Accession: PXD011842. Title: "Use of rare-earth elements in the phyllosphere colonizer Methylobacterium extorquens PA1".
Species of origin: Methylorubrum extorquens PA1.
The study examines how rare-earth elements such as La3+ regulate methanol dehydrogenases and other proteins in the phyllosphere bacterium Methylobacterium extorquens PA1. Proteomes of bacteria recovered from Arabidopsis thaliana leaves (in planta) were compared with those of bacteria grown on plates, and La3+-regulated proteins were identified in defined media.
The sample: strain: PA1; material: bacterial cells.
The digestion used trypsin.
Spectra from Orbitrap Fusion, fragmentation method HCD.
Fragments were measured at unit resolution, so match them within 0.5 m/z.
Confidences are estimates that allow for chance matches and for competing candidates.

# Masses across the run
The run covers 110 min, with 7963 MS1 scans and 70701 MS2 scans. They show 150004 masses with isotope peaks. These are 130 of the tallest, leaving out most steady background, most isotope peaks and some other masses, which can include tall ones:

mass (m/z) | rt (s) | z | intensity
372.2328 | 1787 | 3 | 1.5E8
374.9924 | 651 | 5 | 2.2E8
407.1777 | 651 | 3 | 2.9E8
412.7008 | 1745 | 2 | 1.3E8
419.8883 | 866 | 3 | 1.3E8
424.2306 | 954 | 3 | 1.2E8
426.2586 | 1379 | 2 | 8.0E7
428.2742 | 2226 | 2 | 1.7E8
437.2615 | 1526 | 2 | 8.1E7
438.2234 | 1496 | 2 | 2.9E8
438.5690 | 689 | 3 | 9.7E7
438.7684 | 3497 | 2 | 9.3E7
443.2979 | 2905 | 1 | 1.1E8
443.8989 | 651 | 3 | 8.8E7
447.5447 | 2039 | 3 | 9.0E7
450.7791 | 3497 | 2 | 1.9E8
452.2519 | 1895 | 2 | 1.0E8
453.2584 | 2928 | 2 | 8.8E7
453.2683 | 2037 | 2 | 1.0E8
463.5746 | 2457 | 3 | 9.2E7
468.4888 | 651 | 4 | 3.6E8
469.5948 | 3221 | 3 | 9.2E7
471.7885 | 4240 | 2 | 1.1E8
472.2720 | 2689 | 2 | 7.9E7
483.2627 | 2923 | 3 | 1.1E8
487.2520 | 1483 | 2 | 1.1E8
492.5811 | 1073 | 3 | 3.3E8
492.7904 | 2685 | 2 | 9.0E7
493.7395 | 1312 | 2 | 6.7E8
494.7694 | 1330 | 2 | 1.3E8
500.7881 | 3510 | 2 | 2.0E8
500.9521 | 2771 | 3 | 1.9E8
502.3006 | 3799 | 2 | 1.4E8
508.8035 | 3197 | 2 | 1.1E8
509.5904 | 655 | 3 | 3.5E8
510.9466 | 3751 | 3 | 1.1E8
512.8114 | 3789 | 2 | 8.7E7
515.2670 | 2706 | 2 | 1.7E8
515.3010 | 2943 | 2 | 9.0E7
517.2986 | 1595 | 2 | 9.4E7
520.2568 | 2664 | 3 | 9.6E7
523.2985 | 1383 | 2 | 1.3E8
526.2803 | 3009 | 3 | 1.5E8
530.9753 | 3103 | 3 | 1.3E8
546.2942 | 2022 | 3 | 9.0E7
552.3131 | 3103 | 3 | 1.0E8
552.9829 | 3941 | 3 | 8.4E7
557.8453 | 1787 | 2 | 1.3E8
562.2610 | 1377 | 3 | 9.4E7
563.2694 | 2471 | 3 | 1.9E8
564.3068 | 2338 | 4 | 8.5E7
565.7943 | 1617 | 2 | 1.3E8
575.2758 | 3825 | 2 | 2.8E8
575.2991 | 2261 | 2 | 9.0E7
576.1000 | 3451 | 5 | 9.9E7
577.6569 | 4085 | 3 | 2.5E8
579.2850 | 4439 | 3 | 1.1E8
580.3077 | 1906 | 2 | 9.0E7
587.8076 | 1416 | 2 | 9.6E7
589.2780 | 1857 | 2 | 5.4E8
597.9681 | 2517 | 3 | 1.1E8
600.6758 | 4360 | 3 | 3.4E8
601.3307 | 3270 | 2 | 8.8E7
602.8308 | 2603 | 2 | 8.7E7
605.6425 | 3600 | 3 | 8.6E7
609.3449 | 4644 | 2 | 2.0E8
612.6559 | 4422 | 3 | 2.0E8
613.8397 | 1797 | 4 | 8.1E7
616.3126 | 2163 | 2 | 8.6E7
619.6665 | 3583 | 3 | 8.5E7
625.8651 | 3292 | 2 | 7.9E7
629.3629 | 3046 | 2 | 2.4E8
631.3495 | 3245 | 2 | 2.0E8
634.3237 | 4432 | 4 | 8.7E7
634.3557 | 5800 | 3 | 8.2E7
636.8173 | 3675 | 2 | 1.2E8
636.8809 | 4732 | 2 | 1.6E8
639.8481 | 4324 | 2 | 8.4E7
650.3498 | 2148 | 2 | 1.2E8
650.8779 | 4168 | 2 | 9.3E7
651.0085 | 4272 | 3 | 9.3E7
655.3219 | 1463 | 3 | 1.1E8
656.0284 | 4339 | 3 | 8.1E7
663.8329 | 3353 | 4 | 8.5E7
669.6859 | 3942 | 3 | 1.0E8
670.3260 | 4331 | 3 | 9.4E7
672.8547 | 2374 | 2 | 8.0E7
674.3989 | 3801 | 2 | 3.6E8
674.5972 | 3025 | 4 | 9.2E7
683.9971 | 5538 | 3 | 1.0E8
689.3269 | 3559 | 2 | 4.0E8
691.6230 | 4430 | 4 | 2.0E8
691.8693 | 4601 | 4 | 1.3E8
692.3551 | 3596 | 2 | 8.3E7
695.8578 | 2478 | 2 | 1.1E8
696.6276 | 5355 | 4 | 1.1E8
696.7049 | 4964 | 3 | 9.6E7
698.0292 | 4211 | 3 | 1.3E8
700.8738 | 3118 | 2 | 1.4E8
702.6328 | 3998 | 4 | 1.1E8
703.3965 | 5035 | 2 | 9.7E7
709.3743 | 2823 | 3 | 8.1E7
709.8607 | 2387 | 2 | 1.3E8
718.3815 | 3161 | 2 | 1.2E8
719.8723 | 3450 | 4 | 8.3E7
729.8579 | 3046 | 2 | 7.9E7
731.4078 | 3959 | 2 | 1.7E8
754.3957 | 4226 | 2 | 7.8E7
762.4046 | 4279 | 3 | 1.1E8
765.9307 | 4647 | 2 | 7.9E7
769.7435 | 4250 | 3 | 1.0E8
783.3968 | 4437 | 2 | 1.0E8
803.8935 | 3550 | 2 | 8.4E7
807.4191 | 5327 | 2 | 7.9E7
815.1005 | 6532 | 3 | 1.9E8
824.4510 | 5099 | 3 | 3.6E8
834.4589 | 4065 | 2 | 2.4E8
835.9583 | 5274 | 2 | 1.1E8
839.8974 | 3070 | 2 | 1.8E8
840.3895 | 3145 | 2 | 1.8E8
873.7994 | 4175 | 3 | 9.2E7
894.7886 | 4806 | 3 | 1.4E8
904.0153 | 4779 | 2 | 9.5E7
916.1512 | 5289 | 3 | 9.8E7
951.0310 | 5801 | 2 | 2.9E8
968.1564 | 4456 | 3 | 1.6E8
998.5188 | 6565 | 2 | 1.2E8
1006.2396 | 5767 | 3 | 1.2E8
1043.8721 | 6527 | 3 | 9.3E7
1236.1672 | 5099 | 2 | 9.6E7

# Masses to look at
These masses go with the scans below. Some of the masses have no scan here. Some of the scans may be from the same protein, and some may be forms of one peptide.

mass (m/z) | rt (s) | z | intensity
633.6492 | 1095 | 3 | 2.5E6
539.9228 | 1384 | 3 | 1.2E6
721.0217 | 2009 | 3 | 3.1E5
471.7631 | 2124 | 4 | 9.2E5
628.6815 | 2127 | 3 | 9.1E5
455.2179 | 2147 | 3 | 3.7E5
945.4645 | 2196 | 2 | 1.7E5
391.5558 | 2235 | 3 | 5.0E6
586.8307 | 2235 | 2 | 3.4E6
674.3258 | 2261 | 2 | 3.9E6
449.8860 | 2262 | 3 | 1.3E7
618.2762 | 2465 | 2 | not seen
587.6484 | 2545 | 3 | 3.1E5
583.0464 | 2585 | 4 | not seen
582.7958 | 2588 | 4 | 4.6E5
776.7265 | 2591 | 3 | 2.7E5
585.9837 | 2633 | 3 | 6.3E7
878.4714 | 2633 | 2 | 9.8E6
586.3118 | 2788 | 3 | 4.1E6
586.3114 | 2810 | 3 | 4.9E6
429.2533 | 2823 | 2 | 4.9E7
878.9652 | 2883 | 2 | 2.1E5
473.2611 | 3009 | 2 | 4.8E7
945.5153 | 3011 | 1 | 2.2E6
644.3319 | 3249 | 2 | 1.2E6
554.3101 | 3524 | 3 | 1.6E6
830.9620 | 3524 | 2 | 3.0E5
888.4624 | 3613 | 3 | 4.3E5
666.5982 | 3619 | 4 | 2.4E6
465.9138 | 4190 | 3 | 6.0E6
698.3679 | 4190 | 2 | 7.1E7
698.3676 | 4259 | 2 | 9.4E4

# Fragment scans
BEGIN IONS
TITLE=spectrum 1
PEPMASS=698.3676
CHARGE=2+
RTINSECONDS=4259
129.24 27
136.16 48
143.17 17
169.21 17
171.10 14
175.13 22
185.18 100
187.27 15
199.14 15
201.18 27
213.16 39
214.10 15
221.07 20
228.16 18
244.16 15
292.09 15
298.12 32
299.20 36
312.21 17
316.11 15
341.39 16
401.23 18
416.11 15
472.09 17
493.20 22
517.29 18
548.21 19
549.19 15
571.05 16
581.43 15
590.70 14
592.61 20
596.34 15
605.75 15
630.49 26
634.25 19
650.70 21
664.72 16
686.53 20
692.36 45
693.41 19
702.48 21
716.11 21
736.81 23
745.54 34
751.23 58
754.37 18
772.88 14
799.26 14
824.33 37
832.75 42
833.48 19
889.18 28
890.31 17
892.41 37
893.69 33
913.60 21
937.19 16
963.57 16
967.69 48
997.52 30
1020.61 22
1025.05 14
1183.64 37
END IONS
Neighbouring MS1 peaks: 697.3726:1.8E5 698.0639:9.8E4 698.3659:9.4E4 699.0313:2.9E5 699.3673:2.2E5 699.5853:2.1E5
Candidate peptides:
- IVYGAFDIVENR | 99%
From: Small ribosomal subunit protein uS7 (rpsG, A9W4P7, Methylorubrum extorquens)
Peak identities:
136.16 → immonium Y
175.13 → y1
185.18 → a2
213.16 → b2
401.23 → y3-NH3
517.29 → y4
592.61 → y10(2+)
630.49 → y5
745.54 → y6
892.41 → y7
963.57 → y8
1020.61 → y9
1183.64 → y10

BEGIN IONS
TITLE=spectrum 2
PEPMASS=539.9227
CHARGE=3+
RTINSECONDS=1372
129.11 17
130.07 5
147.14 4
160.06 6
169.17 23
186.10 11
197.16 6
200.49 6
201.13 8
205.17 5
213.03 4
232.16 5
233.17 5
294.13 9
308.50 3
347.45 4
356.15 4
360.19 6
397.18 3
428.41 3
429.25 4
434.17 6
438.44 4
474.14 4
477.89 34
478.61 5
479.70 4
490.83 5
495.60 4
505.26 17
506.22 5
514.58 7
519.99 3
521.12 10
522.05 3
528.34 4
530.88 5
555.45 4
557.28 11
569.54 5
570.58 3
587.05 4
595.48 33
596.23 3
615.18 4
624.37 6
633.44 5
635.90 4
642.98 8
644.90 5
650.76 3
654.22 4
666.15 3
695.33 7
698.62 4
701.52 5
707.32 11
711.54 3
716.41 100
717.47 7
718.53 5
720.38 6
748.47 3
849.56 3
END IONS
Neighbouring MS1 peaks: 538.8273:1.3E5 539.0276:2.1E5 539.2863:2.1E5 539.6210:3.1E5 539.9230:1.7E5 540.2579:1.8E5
Candidate peptides: unidentified

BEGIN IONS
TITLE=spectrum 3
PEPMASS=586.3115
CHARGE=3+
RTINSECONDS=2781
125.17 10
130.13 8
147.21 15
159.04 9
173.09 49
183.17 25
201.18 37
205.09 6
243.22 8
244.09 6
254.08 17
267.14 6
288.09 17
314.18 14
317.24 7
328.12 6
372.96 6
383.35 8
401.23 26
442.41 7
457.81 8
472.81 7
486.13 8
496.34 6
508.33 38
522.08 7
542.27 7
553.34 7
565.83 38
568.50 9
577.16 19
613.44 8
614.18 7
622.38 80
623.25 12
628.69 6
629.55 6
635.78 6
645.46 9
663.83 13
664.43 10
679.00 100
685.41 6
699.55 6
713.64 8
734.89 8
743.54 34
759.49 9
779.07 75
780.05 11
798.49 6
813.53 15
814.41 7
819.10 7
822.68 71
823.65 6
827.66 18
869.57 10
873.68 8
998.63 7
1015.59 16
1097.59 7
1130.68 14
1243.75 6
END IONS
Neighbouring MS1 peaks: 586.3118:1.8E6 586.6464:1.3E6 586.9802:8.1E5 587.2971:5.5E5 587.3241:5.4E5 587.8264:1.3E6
Candidate peptides:
- LSAELLDAANNRGN(deam)AVK | 75%
- LSAELLDAANN(deam)RGNAVK | 15%
These differ only in where the modification sits.
From: Small ribosomal subunit protein uS7 (rpsG, A9W4P7, Methylorubrum extorquens)
Peak identities, taking the likeliest candidate:
130.13 → y1-NH3
147.21 → y1
173.09 → a2
183.17 → b2-H2O
201.18 → b2
317.24 → y3
383.35 → b4-H2O
401.23 → b4
472.81 → y9(2+)
508.33 → y10(2+)
565.83 → y11(2+)
613.44 → y12-H2O(2+)
622.38 → y12(2+)
645.46 → y6
663.83 → b13(2+)
679.00 → y13(2+)
743.54 → y14(2+)
759.49 → y7
779.07 → y15(2+)
813.53 → b8
814.41 → b8+i
822.68 → y16(2+)
998.63 → b10
1015.59 → y10
1130.68 → y11
1243.75 → y12

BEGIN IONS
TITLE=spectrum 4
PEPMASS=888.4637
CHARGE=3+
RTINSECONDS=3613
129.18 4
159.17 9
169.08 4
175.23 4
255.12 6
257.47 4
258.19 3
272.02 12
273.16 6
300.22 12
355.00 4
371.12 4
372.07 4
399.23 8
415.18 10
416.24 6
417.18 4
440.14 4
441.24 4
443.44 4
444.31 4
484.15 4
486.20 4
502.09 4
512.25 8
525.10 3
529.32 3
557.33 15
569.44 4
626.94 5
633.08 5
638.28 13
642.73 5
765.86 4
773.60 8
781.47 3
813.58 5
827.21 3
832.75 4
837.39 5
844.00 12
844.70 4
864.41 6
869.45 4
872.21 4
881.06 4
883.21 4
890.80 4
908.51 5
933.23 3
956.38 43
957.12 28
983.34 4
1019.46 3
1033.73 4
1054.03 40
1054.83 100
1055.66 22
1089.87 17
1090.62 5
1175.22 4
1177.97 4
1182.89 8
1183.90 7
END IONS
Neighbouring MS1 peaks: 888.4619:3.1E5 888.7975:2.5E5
Candidate peptides:
- WLDAAPVPGAPTSGFATTAVSRPTHR | 60%
From: DUF2628 domain-containing protein (KEC54_14415, A0AAX3WC70, Methylorubrum extorquens), if the peptide is right
Peak identities:
159.17 → immonium W
175.23 → y1
272.02 → a2
300.22 → b2
415.18 → b3
486.20 → b4
557.33 → b5
956.38 → y19(2+) or b20(2+)
1054.03 → y21(2+)
1089.87 → y22(2+)
1182.89 → y24(2+)

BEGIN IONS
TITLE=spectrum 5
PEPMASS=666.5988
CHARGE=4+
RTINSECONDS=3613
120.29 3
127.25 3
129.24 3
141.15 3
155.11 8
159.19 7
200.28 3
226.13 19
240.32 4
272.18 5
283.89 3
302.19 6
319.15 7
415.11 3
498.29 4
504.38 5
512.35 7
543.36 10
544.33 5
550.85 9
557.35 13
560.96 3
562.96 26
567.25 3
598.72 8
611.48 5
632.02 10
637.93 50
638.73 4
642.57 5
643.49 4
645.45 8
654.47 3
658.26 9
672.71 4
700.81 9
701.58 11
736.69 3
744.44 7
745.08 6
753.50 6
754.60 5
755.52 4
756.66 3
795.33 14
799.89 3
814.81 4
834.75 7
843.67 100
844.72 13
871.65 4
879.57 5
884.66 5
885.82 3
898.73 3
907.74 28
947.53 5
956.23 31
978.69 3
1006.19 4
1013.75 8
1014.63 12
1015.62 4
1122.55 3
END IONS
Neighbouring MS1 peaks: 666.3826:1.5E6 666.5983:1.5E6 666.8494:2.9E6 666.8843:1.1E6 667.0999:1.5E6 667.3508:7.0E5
Candidate peptides:
- WLDAAPVPGAPTSGFATTAVSRPTHR | 98%
From: DUF2628 domain-containing protein (KEC54_14415, A0AAX3WC70, Methylorubrum extorquens)
Peak identities:
272.18 → a2
415.11 → b3
557.35 → b5
562.96 → y16(3+)
598.72 → y11(2+)
637.93 → y19(3+)
654.47 → b6
700.81 → y13(2+)
795.33 → y15(2+)
843.67 → y16(2+)
907.74 → y18(2+)
956.23 → y19(2+) or b20(2+)
978.69 → b10

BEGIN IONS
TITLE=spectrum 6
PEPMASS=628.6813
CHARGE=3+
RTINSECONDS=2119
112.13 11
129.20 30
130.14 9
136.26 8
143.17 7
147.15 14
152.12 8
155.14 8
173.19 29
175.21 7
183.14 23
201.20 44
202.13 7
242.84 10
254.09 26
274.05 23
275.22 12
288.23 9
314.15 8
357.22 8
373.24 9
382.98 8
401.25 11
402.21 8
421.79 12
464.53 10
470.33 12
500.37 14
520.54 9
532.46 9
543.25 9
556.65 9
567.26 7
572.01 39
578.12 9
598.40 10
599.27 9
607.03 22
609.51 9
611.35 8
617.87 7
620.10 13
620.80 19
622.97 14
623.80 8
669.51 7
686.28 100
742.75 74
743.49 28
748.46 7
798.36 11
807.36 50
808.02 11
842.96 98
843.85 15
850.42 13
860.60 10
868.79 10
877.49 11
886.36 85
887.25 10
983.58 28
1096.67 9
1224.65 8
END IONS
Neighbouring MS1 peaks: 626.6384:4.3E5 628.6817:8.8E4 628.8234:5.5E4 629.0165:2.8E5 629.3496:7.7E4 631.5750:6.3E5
Candidate peptides:
- LSAELLDAANNRGNAVKK | 99%
From: Small ribosomal subunit protein uS7 (rpsG, A9W4P7, Methylorubrum extorquens)
Peak identities:
129.20 → y1-H2O
147.15 → y1
173.19 → a2
183.14 → b2-H2O
201.20 → b2
254.09 → b3-H2O
275.22 → y2
357.22 → y3-NH3
373.24 → a4
401.25 → b4
572.01 → y11(2+)
598.40 → y6-H2O
622.97 → precursor-H2O(3+)
686.28 → y13(2+)
742.75 → y14(2+)
807.36 → y15(2+)
860.60 → b17-H2O(2+)
886.36 → y17(2+) or y8
983.58 → y9-NH3

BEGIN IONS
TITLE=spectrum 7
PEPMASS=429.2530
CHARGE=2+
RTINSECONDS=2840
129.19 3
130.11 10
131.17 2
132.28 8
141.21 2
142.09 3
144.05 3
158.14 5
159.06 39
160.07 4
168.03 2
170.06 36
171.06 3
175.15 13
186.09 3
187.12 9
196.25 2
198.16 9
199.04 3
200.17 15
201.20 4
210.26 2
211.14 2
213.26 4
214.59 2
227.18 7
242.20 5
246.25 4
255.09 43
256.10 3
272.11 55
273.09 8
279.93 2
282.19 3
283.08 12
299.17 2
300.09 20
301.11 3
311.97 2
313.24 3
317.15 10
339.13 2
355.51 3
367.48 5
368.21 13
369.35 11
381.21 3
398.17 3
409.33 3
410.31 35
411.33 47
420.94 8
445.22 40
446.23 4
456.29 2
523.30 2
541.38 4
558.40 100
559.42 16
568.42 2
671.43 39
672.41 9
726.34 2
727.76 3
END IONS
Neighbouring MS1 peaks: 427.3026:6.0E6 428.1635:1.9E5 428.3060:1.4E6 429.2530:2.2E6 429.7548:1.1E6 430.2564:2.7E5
Candidate peptides:
- WLIQAAR | 99%
From: Small ribosomal subunit protein uS7 (rpsG, A9W4P7, Methylorubrum extorquens)
Peak identities:
158.14 → y1-NH3
175.15 → y1
246.25 → y2
272.11 → a2
282.19 → b2-H2O
299.17 → y3-H2O
300.09 → b2
317.15 → y3
445.22 → y4
446.23 → y4+i
523.30 → b4-H2O
558.40 → y5
559.42 → y5+i
671.43 → y6
672.41 → y6+i

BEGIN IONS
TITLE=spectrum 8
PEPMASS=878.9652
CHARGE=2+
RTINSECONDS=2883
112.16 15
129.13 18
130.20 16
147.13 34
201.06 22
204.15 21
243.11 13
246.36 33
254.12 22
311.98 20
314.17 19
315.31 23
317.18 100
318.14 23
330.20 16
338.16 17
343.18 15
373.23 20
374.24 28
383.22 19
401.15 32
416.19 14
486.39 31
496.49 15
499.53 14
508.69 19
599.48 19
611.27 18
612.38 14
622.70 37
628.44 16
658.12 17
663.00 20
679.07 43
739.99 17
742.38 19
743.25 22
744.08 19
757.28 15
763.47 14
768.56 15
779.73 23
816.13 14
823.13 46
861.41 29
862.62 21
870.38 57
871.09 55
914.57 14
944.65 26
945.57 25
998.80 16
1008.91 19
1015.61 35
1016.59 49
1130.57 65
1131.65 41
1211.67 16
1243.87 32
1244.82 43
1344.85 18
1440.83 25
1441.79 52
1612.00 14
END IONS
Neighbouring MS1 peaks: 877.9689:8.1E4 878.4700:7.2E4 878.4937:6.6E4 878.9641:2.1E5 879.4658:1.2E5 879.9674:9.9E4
Relative to scan 6, the neutral mass is about 127.11 Da lighter. The peaks in common include scan 6's b2, b4 and y1. Moved by the same mass, divided by the ion's charge: scan 6's y11(2+) to 508.69 (y10(2+) here), y13(2+) to 622.70 (y12(2+) here), y14(2+) to 679.07 (y13(2+) here).
Candidate peptides:
- LSAELLDAANNRGN(deam)AVK | 85%
- LSAELLDAANN(deam)RGNAVK | 5%
- LSAELLDAAN(deam)NRGNAVK | 5%
These differ only in where the modification sits.
From: Small ribosomal subunit protein uS7 (rpsG, A9W4P7, Methylorubrum extorquens)
Peak identities, taking the likeliest candidate:
129.13 → y1-H2O
147.13 → y1
201.06 → b2
246.36 → y2
254.12 → b3-H2O
317.18 → y3
373.23 → a4
383.22 → b4-H2O
401.15 → b4
486.39 → a5
496.49 → b5-H2O
508.69 → y10(2+)
599.48 → a6
622.70 → y12(2+)
628.44 → y6-NH3
679.07 → y13(2+)
742.38 → b7
870.38 → precursor-H2O(2+)
944.65 → y9
1015.61 → y10
1130.57 → y11
1131.65 → y11+i
1243.87 → y12
1440.83 → b14

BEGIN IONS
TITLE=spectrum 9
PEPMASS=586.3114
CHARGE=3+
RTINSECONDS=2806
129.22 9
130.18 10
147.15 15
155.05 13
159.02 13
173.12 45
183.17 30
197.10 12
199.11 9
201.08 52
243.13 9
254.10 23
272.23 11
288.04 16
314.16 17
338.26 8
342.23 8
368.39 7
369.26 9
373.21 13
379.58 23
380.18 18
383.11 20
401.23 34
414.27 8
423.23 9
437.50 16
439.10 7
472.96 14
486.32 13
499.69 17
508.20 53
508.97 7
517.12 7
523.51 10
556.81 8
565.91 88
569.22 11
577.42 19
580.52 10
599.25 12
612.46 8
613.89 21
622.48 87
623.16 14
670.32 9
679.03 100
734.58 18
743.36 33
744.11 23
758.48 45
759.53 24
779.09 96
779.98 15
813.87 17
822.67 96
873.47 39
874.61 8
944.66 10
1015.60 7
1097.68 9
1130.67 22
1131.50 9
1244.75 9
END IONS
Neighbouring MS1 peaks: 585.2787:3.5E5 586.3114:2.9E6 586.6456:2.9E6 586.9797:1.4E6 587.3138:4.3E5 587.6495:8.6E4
The same neutral mass as scan 8, at another charge. A modification may sit on another residue here, which would move the fragments between the two sites. The peaks in common include scan 8's b4, y1, y9, y10, y10(2+), y11, y12(2+) and y13(2+).
Candidate peptides:
- LSAELLDAAN(deam)NRGNAVK | 60%
- LSAELLDAANNRGN(deam)AVK | 20%
- LSAELLDAANN(deam)RGNAVK | 5%
These differ only in where the modification sits.
From: Small ribosomal subunit protein uS7 (rpsG, A9W4P7, Methylorubrum extorquens)
Peak identities, taking the likeliest candidate:
129.22 → y1-H2O
130.18 → y1-NH3
147.15 → y1
173.12 → a2
183.17 → b2-H2O
201.08 → b2
254.10 → b3-H2O
272.23 → b3
373.21 → a4
401.23 → b4
414.27 → y4-NH3
437.50 → y8(2+)
472.96 → y9(2+)
486.32 → a5
508.20 → y10(2+)
556.81 → y11-H2O(2+)
565.91 → y11(2+)
580.52 → precursor-H2O(3+)
622.48 → y12(2+)
679.03 → y13(2+)
734.58 → y14-H2O(2+)
743.36 → y14(2+)
758.48 → y7
759.53 → y7+i
779.09 → y15(2+)
822.67 → y16(2+)
873.47 → y8
874.61 → y8+i
944.66 → y9
1015.60 → y10
1130.67 → y11
1131.50 → y11+i

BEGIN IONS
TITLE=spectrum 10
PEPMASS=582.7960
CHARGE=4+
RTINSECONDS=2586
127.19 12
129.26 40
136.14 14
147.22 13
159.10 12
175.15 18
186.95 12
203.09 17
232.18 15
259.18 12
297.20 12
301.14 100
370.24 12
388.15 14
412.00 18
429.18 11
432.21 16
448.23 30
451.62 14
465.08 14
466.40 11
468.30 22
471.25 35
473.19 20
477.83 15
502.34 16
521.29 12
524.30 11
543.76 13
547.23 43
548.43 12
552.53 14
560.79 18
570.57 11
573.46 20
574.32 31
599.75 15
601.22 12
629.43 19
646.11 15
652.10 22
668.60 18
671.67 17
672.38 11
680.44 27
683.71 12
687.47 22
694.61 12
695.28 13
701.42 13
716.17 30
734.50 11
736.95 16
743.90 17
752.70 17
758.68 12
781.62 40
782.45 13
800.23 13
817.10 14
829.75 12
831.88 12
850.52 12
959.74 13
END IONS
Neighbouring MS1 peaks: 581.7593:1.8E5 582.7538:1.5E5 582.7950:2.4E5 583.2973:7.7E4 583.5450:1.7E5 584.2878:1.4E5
Candidate peptides:
- GKPAQDAVMAGSQEEAELKAAAR | 99%
From: DUF2628 domain-containing protein (KEC54_14415, A0AAX3WC70, Methylorubrum extorquens)
Peak identities:
175.15 → y1
370.24 → y4-H2O
388.15 → y4
629.43 → y6
652.10 → y12(2+)
680.44 → y13(2+)
716.17 → y14(2+)
781.62 → y15(2+)
850.52 → b17(2+)

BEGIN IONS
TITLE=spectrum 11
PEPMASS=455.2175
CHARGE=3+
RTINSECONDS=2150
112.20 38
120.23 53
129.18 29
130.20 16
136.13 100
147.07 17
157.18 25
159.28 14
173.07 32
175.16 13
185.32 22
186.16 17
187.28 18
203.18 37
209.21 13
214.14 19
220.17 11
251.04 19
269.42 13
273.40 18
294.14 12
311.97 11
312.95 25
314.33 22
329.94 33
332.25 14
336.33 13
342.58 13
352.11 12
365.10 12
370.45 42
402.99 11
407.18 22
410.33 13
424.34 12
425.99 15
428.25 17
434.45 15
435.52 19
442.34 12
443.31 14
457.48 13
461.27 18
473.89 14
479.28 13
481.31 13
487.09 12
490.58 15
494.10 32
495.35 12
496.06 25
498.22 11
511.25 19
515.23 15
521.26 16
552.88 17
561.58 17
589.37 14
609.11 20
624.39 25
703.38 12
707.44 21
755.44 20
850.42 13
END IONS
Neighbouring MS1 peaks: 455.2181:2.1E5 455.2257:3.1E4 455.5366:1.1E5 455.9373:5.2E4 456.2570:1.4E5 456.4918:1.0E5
Candidate peptides:
- FM(ox)NSIMYEGKK | 75%
- FMNSIM(ox)YEGKK | 20%
These differ only in where the modification sits.
From: Small ribosomal subunit protein uS7 (rpsG, A9W4P7, Methylorubrum extorquens)
Peak identities, taking the likeliest candidate:
120.23 → immonium F
136.13 → immonium Y
147.07 → y1
312.95 → y5(2+)
332.25 → y3
370.45 → b6(2+)
443.31 → b7-H2O(2+) or y4-H2O
461.27 → y4
496.06 → b4
624.39 → y5
755.44 → y6

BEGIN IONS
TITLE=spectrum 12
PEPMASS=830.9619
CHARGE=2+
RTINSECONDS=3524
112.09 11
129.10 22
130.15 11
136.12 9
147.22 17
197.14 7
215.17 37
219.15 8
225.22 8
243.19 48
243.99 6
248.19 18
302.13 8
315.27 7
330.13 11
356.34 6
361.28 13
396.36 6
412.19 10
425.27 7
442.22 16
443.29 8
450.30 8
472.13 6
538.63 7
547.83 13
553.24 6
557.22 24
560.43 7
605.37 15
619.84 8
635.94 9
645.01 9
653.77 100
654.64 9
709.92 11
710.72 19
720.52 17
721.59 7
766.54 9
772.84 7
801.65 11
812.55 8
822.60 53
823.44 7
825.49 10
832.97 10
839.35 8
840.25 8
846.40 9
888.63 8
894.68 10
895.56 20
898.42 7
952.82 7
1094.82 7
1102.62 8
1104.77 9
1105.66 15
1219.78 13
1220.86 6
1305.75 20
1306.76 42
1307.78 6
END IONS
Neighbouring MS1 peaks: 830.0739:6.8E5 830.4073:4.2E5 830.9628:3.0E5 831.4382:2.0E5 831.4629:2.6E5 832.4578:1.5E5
Candidate peptides:
- EIIPDAKYGDVVLTK | 99%
From: Small ribosomal subunit protein uS7 (rpsG, A9W4P7, Methylorubrum extorquens)
Peak identities:
129.10 → y1-H2O
136.12 → immonium Y
147.22 → y1
215.17 → a2
225.22 → b2-H2O
243.19 → b2
248.19 → y2
356.34 → b3
361.28 → y3
425.27 → a4
653.77 → y12(2+)
709.92 → y13(2+)
766.54 → y14(2+)
894.68 → y8
1102.62 → b10
1305.75 → y12

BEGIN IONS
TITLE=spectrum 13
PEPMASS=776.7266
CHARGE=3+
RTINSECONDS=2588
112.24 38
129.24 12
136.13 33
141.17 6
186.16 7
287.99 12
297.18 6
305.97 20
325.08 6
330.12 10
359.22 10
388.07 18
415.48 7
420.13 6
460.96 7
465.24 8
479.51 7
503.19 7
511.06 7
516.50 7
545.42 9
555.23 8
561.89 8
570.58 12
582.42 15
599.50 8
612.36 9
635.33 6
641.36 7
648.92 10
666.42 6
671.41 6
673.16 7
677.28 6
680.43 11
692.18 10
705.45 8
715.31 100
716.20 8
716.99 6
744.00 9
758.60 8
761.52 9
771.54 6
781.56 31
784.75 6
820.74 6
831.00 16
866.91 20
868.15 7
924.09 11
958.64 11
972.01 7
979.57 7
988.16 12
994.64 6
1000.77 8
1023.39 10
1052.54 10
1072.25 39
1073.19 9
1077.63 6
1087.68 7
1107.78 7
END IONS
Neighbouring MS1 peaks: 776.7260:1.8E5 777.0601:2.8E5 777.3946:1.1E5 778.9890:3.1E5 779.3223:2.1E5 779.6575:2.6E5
The same neutral mass as scan 10, in a different charge state and at about the same time. The peaks in common include that scan's y4, y13(2+) and y15(2+).
Candidate peptides:
- GKPAQDAVMAGSQEEAELKAAAR | 99%
From: DUF2628 domain-containing protein (KEC54_14415, A0AAX3WC70, Methylorubrum extorquens)
Peak identities:
186.16 → b2
388.07 → y4
415.48 → y8(2+)
465.24 → b5-NH3
516.50 → y5
599.50 → y11-H2O(2+)
612.36 → y6-NH3 or b13-H2O(2+)
680.43 → y13(2+)
715.31 → y21(3+)
758.60 → y7
781.56 → y15(2+)
831.00 → y16(2+)
866.91 → y17(2+)
924.09 → y18(2+)
958.64 → y9
988.16 → y19(2+)
1023.39 → y20(2+)
1072.25 → y21(2+)
1077.63 → b22(2+)
1087.68 → y10

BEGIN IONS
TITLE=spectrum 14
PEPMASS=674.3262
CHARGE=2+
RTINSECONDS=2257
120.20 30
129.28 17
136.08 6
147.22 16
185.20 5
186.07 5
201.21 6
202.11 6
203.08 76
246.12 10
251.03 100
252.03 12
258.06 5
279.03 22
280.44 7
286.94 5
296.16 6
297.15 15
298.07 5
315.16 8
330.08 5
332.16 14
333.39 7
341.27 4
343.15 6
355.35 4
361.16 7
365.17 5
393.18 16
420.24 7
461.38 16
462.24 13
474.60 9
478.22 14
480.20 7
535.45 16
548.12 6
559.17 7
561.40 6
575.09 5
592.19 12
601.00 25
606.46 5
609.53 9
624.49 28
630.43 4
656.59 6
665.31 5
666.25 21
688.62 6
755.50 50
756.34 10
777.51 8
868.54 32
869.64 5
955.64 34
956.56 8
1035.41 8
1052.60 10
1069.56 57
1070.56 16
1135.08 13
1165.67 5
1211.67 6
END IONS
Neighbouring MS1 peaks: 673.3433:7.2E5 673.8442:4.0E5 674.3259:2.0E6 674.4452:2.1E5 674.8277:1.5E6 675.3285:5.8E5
Candidate peptides:
- FMNSIMYEGKK | 99%
From: Small ribosomal subunit protein uS7 (rpsG, A9W4P7, Methylorubrum extorquens)
Peak identities:
129.28 → y1-H2O
136.08 → immonium Y
147.22 → y1
251.03 → a2
279.03 → b2
315.16 → y3-NH3
332.16 → y3
365.17 → a3
393.18 → b3
461.38 → y4
478.22 → y8(2+)
480.20 → b4
535.45 → y9(2+)
601.00 → y10(2+)
606.46 → y5-H2O
624.49 → y5
665.31 → precursor-H2O(2+)
666.25 → precursor-NH3(2+)
755.50 → y6
756.34 → y6+i
868.54 → y7
869.64 → y7+i
955.64 → y8
956.56 → y8+i
1052.60 → y9-NH3
1069.56 → y9
1070.56 → y9+i

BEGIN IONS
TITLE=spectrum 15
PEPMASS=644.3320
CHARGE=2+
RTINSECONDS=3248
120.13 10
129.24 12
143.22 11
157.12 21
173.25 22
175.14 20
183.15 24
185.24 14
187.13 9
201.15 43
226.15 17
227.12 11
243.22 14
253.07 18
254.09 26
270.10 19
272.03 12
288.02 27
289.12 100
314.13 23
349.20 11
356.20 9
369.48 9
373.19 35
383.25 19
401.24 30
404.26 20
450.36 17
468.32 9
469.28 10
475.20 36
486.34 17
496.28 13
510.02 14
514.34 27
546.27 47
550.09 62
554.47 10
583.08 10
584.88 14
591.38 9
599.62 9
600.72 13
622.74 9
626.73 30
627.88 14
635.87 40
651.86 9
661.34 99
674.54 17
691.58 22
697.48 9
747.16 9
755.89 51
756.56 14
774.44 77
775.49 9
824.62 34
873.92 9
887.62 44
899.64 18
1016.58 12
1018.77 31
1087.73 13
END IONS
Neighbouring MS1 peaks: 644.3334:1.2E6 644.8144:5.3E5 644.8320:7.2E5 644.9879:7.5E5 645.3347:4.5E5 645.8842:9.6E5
Compared with scan 8, this peptide measures about 469.27 Da lighter. Shared peaks include that scan's b2 and b4. Shifted by that mass: scan 8's y9 to 475.20 (y4 here), y10 to 546.27 (y5 here), y11 to 661.34 (y6 here), y12 to 774.44 (y7 here).
Candidate peptides:
- LSAELLDAAN(deam)NR | 90%
- LSAELLDAANN(deam)R | 5%
These differ only in where the modification sits.
From: Small ribosomal subunit protein uS7 (rpsG, A9W4P7, Methylorubrum extorquens)
Peak identities, taking the likeliest candidate:
157.12 → y1-H2O
173.25 → a2
175.14 → y1
183.15 → b2-H2O
201.15 → b2
254.09 → b3-H2O
289.12 → y2
383.25 → b4-H2O
401.24 → b4
404.26 → y3
475.20 → y4
486.34 → a5
496.28 → b5-H2O
514.34 → b5
546.27 → y5
661.34 → y6
774.44 → y7
775.49 → y7+i
887.62 → y8
1016.58 → y9

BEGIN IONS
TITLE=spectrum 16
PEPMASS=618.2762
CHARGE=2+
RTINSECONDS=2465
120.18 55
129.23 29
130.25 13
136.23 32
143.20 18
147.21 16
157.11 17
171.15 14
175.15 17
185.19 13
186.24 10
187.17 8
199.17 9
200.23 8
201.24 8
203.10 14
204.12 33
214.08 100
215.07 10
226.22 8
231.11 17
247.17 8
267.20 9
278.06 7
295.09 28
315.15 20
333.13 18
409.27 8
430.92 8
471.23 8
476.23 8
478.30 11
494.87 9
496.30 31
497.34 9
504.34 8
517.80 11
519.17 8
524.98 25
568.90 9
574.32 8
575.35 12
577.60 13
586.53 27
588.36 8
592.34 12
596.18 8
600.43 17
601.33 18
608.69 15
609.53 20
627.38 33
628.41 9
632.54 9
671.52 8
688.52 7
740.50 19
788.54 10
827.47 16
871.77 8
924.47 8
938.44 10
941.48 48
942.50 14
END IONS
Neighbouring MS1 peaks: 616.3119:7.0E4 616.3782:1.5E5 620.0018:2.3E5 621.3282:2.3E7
Candidate peptides:
- FM(ox)NSIMYEGK | 99%
From: Small ribosomal subunit protein uS7 (rpsG, A9W4P7, Methylorubrum extorquens)
Peak identities:
129.23 → y1-H2O
136.23 → immonium Y
147.21 → y1
204.12 → y2
267.20 → a2
295.09 → b2
333.13 → y3
409.27 → b3
478.30 → b4-H2O or y4-H2O
496.30 → y4 or b4
592.34 → b5-NH3
609.53 → precursor-H2O(2+)
627.38 → y5
628.41 → y5+i
740.50 → y6
827.47 → y7
924.47 → y8-NH3
941.48 → y8
942.50 → y8+i

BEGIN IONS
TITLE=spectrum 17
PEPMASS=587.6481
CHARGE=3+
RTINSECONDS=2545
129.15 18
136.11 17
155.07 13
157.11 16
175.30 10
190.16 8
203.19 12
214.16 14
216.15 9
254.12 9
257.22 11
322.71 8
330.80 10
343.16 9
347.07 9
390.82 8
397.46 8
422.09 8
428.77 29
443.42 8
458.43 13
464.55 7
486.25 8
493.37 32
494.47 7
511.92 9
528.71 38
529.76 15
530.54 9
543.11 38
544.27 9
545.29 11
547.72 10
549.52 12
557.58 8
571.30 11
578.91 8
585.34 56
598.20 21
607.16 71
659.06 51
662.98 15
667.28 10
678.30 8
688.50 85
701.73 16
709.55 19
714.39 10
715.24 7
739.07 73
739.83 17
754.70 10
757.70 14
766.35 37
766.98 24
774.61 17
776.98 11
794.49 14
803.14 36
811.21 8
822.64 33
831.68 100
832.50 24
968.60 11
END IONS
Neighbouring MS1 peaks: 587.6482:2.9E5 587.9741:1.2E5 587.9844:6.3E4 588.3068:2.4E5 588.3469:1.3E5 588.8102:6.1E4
Candidate peptides:
- VGGATYQVPVEVRTER | 99%
From: Small ribosomal subunit protein uS7 (rpsG, A9W4P7, Methylorubrum extorquens)
Peak identities:
129.15 → a2
136.11 → immonium Y
157.11 → b2
175.30 → y1
203.19 → y3(2+)
214.16 → b3
330.80 → y5(2+)
493.37 → y8(2+)
543.11 → y9(2+)
607.16 → y10(2+)
688.50 → y11(2+)
739.07 → y12(2+)
774.61 → y13(2+)
803.14 → y14(2+)
831.68 → y15(2+)

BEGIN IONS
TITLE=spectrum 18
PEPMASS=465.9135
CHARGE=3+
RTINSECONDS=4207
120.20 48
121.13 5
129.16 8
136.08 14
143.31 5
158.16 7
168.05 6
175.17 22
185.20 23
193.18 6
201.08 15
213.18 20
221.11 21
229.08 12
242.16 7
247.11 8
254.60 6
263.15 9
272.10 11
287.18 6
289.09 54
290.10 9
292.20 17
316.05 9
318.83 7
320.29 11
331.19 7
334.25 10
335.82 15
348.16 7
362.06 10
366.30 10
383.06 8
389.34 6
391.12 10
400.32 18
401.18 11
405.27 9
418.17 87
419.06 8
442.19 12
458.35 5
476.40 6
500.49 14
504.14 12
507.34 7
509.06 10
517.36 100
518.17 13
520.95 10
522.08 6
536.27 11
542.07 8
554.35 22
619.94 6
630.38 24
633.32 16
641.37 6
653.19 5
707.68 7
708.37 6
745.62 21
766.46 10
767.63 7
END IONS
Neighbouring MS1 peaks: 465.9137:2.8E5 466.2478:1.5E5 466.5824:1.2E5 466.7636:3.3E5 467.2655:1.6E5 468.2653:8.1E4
The same neutral mass as scan 1, in a different charge state. Shared peaks include that scan's b2, y1, y4 and y5.
Candidate peptides:
- IVYGAFDIVENR | 99%
From: Small ribosomal subunit protein uS7 (rpsG, A9W4P7, Methylorubrum extorquens)
Peak identities:
120.20 → immonium F
136.08 → immonium Y
158.16 → y1-NH3
175.17 → y1
185.20 → a2
213.18 → b2
272.10 → y2-NH3
289.09 → y2
348.16 → a3
418.17 → y3
419.06 → y3+i
504.14 → b5
517.36 → y4
518.17 → y4+i
554.35 → b10(2+)
630.38 → y5
766.46 → b7

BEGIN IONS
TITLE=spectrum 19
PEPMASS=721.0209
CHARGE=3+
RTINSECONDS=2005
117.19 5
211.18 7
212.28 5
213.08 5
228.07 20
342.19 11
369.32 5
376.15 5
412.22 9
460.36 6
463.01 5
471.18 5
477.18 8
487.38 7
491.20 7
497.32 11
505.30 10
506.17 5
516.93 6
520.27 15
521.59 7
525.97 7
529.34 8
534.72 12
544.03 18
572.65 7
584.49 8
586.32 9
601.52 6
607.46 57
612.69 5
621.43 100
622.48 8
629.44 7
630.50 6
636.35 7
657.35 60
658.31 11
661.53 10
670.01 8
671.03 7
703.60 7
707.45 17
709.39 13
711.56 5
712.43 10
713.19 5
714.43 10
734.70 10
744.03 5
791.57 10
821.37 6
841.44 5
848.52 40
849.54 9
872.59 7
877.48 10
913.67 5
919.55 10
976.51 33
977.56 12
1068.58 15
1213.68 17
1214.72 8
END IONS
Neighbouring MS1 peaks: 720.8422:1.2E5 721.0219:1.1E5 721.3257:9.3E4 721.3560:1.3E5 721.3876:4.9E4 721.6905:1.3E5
Candidate peptides:
- DRNEAAPSTGSVGAGGLTGSGATK | 99%
From: Uncharacterized protein (TK0001_3558, A0A2N9ASL3, Methylorubrum extorquens)
Peak identities:
369.32 → b3-NH3
376.15 → y4
460.36 → y11(2+)
497.32 → b4-H2O
520.27 → y6
544.03 → b11(2+)
584.49 → b12-H2O(2+)
586.32 → b5
621.43 → y7
622.48 → y7+i
657.35 → b6 or b14(2+)
714.43 → b16(2+)
734.70 → y8
744.03 → y18-H2O(2+)
791.57 → y9
821.37 → b18(2+)
841.44 → b8
848.52 → y10
849.54 → y10+i
919.55 → y11
976.51 → y12
977.56 → y12+i
1068.58 → b11-H2O

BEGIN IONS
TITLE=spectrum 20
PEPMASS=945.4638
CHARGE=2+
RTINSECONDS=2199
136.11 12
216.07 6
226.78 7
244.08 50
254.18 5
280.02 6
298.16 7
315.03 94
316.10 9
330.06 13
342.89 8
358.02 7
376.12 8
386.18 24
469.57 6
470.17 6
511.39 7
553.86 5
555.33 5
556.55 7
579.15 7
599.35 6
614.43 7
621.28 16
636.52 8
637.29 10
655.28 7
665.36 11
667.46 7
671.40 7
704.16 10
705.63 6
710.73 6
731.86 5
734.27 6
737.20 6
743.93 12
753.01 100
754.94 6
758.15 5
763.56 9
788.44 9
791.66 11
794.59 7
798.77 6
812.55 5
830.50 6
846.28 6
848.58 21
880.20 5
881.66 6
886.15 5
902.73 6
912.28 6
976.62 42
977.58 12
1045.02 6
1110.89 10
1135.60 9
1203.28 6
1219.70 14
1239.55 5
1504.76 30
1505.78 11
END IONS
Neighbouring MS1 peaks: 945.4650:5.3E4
Against scan 19, the neutral mass is about 271.13 Da lighter. The peaks in common include that scan's y4, y7, y8, y9, y10 and y12. Moved by the same mass: that scan's b5 to 315.03 (b3 here).
Candidate peptides:
- NEAAPSTGSVGAGGLTGSGATK | 99%
From: Uncharacterized protein (TK0001_3558, A0A2N9ASL3, Methylorubrum extorquens)
Peak identities:
216.07 → a2
244.08 → b2
298.16 → b3-NH3
315.03 → b3
376.12 → y4
386.18 → b4
621.28 → y7
671.40 → b7
734.27 → y8
743.93 → y18-H2O(2+)
753.01 → y18(2+)
788.44 → y19(2+)
791.66 → y9
830.50 → y10-H2O
848.58 → y10
976.62 → y12
977.58 → y12+i
1219.70 → y15
1504.76 → y18
1505.78 → y18+i

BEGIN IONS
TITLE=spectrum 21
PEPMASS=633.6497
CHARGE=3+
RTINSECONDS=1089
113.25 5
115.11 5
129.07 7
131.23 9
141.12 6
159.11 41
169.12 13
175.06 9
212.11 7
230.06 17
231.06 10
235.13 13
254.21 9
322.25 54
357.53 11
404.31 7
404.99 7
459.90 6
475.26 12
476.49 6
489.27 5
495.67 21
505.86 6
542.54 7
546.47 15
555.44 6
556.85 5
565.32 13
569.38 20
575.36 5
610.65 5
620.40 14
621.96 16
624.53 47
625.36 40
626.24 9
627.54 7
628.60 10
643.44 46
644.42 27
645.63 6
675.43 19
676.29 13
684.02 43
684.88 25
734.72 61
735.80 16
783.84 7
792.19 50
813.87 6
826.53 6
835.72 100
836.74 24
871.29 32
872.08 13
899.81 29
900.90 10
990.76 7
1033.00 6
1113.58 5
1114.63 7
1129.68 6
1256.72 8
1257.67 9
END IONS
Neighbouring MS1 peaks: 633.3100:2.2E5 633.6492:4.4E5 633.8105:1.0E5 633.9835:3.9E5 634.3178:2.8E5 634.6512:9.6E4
Candidate peptides:
- TGASDTPRPAGSSAPAAGTAR | 99%
From: Uncharacterized protein (TK0001_3558, A0A2N9ASL3, Methylorubrum extorquens)
Peak identities:
131.23 → a2
141.12 → b2-H2O
159.11 → b2
175.06 → y1
212.11 → b3-H2O
230.06 → b3
322.25 → y7(2+)
404.31 → y4
475.26 → y5
546.47 → y6
643.44 → y7
684.02 → y15(2+)
734.72 → y16(2+)
792.19 → y17(2+)
826.53 → y18-H2O(2+)
835.72 → y18(2+)
871.29 → y19(2+)
899.81 → y20(2+)
1113.58 → y13
1256.72 → b14

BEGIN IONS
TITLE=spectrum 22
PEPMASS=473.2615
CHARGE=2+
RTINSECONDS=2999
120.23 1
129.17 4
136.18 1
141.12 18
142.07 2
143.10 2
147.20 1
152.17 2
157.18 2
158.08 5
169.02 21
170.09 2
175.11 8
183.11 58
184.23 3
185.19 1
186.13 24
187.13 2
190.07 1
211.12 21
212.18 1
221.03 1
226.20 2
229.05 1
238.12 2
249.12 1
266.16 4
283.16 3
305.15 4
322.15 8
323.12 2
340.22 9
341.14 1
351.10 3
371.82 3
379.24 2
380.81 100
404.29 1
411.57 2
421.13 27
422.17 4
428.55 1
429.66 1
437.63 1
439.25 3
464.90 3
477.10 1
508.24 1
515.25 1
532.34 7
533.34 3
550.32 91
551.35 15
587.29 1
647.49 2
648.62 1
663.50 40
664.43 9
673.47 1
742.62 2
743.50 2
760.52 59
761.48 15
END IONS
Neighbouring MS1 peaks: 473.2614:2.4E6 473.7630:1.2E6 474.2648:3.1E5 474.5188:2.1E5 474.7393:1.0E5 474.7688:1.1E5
Candidate peptides:
- ANPIEVFR | 99%
From: Small ribosomal subunit protein uS7 (rpsG, A9W4P7, Methylorubrum extorquens)
Peak identities:
157.18 → y1-H2O
169.02 → b2-NH3
175.11 → y1
186.13 → b2
266.16 → b3-NH3
283.16 → b3
305.15 → y2-NH3
322.15 → y2
380.81 → y6(2+)
421.13 → y3
422.17 → y3+i
532.34 → y4-H2O
550.32 → y4
551.35 → y4+i
663.50 → y5
664.43 → y5+i
760.52 → y6
761.48 → y6+i

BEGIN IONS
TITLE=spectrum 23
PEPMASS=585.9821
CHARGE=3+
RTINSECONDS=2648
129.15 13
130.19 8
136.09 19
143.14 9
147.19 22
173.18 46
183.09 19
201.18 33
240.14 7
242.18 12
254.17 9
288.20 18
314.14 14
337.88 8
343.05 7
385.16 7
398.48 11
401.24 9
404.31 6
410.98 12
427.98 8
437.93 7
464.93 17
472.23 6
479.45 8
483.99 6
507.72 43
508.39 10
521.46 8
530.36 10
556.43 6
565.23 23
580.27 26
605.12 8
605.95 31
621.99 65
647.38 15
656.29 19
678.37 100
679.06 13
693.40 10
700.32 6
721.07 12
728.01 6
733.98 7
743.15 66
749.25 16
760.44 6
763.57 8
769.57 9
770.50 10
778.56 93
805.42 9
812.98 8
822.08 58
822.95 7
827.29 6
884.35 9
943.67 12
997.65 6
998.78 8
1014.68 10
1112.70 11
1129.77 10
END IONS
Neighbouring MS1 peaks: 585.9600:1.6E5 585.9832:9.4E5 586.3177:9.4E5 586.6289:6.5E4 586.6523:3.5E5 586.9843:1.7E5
Relative to scan 8, the neutral mass is about 0.99 Da lighter. Recurring here: that scan's b2, b4 and y1.
Candidate peptides:
- LSAELLDAANNRGNAVK | 99%
From: Small ribosomal subunit protein uS7 (rpsG, A9W4P7, Methylorubrum extorquens)
Peak identities:
129.15 → y1-H2O
147.19 → y1
173.18 → a2
183.09 → b2-H2O
201.18 → b2
254.17 → b3-H2O
398.48 → b8-H2O(2+)
401.24 → b4
472.23 → y9(2+)
507.72 → y10(2+)
556.43 → y11-H2O(2+)
565.23 → y11(2+)
580.27 → precursor-H2O(3+)
621.99 → y12(2+)
678.37 → y13(2+)
733.98 → y14-H2O(2+)
743.15 → y14(2+)
769.57 → y15-H2O(2+)
778.56 → y15(2+)
805.42 → b16(2+)
812.98 → y16-H2O(2+)
822.08 → y16(2+)
884.35 → b9
943.67 → y9
997.65 → y10-NH3
998.78 → b10
1014.68 → y10
1112.70 → b11
1129.77 → y11

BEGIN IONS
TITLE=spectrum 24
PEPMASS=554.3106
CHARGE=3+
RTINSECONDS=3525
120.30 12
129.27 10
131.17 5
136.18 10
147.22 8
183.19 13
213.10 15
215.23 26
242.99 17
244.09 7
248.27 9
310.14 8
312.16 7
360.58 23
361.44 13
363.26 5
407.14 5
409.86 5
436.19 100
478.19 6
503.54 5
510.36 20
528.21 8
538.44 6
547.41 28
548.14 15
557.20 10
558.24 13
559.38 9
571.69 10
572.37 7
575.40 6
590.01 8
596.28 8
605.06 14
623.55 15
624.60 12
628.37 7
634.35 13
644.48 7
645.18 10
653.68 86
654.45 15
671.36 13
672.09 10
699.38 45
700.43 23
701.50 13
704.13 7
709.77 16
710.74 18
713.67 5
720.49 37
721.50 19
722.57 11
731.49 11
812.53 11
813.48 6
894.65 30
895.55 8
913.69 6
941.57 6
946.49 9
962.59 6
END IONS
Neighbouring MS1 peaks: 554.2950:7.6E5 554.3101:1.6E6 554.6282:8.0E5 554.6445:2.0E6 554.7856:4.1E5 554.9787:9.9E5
The same neutral mass as scan 12, in a different charge state and at about the same time. Shared peaks include scan 12's y1, y2, y8 and y12(2+).
Candidate peptides:
- EIIPDAKYGDVVLTK | 99%
From: Small ribosomal subunit protein uS7 (rpsG, A9W4P7, Methylorubrum extorquens)
Peak identities:
129.27 → y1-H2O
136.18 → immonium Y
147.22 → y1
215.23 → a2
248.27 → y2
436.19 → y12(3+)
538.44 → y10-H2O(2+)
547.41 → y10(2+)
605.06 → y11(2+)
644.48 → y12-H2O(2+)
653.68 → y12(2+)
731.49 → y7
894.65 → y8
895.55 → y8+i

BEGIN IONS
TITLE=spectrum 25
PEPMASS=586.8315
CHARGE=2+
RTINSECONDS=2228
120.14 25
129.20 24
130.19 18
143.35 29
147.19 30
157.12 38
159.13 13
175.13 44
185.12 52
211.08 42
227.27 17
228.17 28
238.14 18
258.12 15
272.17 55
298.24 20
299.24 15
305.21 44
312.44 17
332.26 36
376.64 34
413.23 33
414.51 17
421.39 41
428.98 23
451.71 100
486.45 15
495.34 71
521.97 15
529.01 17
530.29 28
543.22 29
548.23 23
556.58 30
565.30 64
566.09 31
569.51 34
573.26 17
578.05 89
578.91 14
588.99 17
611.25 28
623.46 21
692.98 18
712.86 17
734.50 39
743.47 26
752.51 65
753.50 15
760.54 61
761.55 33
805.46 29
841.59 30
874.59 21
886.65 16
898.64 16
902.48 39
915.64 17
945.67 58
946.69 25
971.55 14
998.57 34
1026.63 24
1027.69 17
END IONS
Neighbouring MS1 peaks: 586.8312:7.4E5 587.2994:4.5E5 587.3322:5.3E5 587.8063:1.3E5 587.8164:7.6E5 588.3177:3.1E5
Compared with scan 22, this peptide measures about 227.14 Da heavier. The peaks in common include scan 22's y1, y3 and y6. Shifted by that mass: that scan's b2 to 413.23 (b4 here).
Candidate peptides:
- ARANPIEVFR | 99%
From: Small ribosomal subunit protein uS7 (rpsG, A9W4P7, Methylorubrum extorquens)
Peak identities:
120.14 → immonium F
157.12 → y1-H2O
175.13 → y1
228.17 → b2
312.44 → b6(2+)
332.26 → y5(2+)
413.23 → b4
421.39 → y3
578.05 → precursor-H2O(2+)
623.46 → b6
734.50 → b7-H2O
743.47 → y6-NH3
752.51 → b7
753.50 → b7+i
760.54 → y6
761.55 → y6+i
874.59 → y7
945.67 → y8
946.69 → y8+i
998.57 → b9

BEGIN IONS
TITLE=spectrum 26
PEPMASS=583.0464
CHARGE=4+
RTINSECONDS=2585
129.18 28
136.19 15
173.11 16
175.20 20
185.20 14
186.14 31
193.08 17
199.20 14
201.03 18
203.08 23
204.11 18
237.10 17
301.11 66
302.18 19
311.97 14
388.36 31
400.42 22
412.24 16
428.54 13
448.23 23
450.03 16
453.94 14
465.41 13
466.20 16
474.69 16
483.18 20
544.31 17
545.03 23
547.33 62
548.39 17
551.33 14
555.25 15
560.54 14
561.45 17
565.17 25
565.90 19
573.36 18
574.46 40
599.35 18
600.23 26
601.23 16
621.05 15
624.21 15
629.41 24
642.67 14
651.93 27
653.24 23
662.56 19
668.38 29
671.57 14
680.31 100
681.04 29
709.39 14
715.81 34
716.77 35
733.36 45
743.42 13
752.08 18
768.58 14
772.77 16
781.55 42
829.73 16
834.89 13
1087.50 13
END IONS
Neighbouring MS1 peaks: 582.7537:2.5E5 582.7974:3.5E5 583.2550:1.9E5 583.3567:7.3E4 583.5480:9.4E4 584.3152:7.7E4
Candidate peptides:
- GKPAQDAVMAGSQEEAELKAAAR as its M+1 isotope | 85%
- GKPALDAVM(ox)AGSQEEAELKAAAR | 15%
The fragments do not clearly separate these candidates.
From: DUF2628 domain-containing protein (KEC54_14415, A0AAX3WC70, Methylorubrum extorquens)
Peak identities, taking the likeliest candidate:
175.20 → y1
186.14 → b2
388.36 → y4
450.03 → b9(2+)
544.31 → y10(2+)
629.41 → y6
651.93 → y12(2+)
668.38 → b7
671.57 → y13-H2O(2+) or b20(3+)
680.31 → y13(2+)
715.81 → y14(2+)
781.55 → y15(2+)
1087.50 → y10

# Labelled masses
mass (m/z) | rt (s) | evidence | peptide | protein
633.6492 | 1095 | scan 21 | TGASDTPRPAGSSAPAAGTAR | Uncharacterized protein (A0A2N9ASL3)
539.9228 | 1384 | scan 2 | unknown | -
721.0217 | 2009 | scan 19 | DRNEAAPSTGSVGAGGLTGSGATK | Uncharacterized protein (A0A2N9ASL3)
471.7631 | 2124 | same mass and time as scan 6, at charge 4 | LSAELLDAANNRGNAVKK | rpsG
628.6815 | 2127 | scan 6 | LSAELLDAANNRGNAVKK | rpsG
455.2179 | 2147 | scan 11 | FM(ox)NSIMYEGKK (site uncertain) | rpsG
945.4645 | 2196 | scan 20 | NEAAPSTGSVGAGGLTGSGATK | Uncharacterized protein (A0A2N9ASL3)
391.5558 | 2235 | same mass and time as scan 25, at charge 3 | ARANPIEVFR | rpsG
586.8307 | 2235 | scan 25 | ARANPIEVFR | rpsG
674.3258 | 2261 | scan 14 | FMNSIMYEGKK | rpsG
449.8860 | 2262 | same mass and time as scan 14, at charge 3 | FMNSIMYEGKK | rpsG
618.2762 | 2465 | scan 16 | FM(ox)NSIMYEGK | rpsG
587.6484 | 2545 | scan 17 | VGGATYQVPVEVRTER | rpsG
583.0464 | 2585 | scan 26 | GKPAQDAVMAGSQEEAELKAAAR as its M+1 isotope | DUF2628 domain-containing protein (A0AAX3WC70)
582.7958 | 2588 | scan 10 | GKPAQDAVMAGSQEEAELKAAAR | DUF2628 domain-containing protein (A0AAX3WC70)
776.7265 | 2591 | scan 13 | GKPAQDAVMAGSQEEAELKAAAR | DUF2628 domain-containing protein (A0AAX3WC70)
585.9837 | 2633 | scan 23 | LSAELLDAANNRGNAVK | rpsG
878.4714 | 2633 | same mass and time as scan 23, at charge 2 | LSAELLDAANNRGNAVK | rpsG
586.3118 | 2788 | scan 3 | LSAELLDAANNRGN(deam)AVK (site uncertain) | rpsG
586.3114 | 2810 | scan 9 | LSAELLDAAN(deam)NRGNAVK (site uncertain) | rpsG
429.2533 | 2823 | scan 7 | WLIQAAR | rpsG
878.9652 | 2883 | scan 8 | LSAELLDAANNRGN(deam)AVK (site uncertain) | rpsG
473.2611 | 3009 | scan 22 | ANPIEVFR | rpsG
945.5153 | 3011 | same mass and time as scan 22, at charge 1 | ANPIEVFR | rpsG
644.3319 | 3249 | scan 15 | LSAELLDAAN(deam)NR (site uncertain) | rpsG
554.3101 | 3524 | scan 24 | EIIPDAKYGDVVLTK | rpsG
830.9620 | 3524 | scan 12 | EIIPDAKYGDVVLTK | rpsG
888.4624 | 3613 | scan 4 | WLDAAPVPGAPTSGFATTAVSRPTHR (uncertain) | DUF2628 domain-containing protein (A0AAX3WC70), if the peptide is right
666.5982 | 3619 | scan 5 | WLDAAPVPGAPTSGFATTAVSRPTHR | DUF2628 domain-containing protein (A0AAX3WC70)
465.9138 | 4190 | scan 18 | IVYGAFDIVENR | rpsG
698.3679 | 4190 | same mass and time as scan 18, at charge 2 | IVYGAFDIVENR | rpsG
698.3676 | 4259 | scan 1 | IVYGAFDIVENR | rpsG

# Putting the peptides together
- Scans 1, 3, 6, 7, 8, 9, 11, 12, 14, 15, 16, 17, 18, 22, 23, 24 and 25: 11 peptides of Small ribosomal subunit protein uS7 (rpsG, A9W4P7, Methylorubrum extorquens). These scans cover residues 11-36, 42-63, 80-95, 103-109 and 120-137 of its 156 residues.
- Scans 5, 10, 13 and 26: 2 peptides of DUF2628 domain-containing protein (KEC54_14415, A0AAX3WC70, Methylorubrum extorquens). These scans cover residues 102-150 of its 167 residues. Scan 4 may belong here too.
- Scans 19, 20 and 21: 3 peptides of Uncharacterized protein (TK0001_3558, A0A2N9ASL3, Methylorubrum extorquens). These scans cover residues 39-62 and 67-87 of its 87 residues.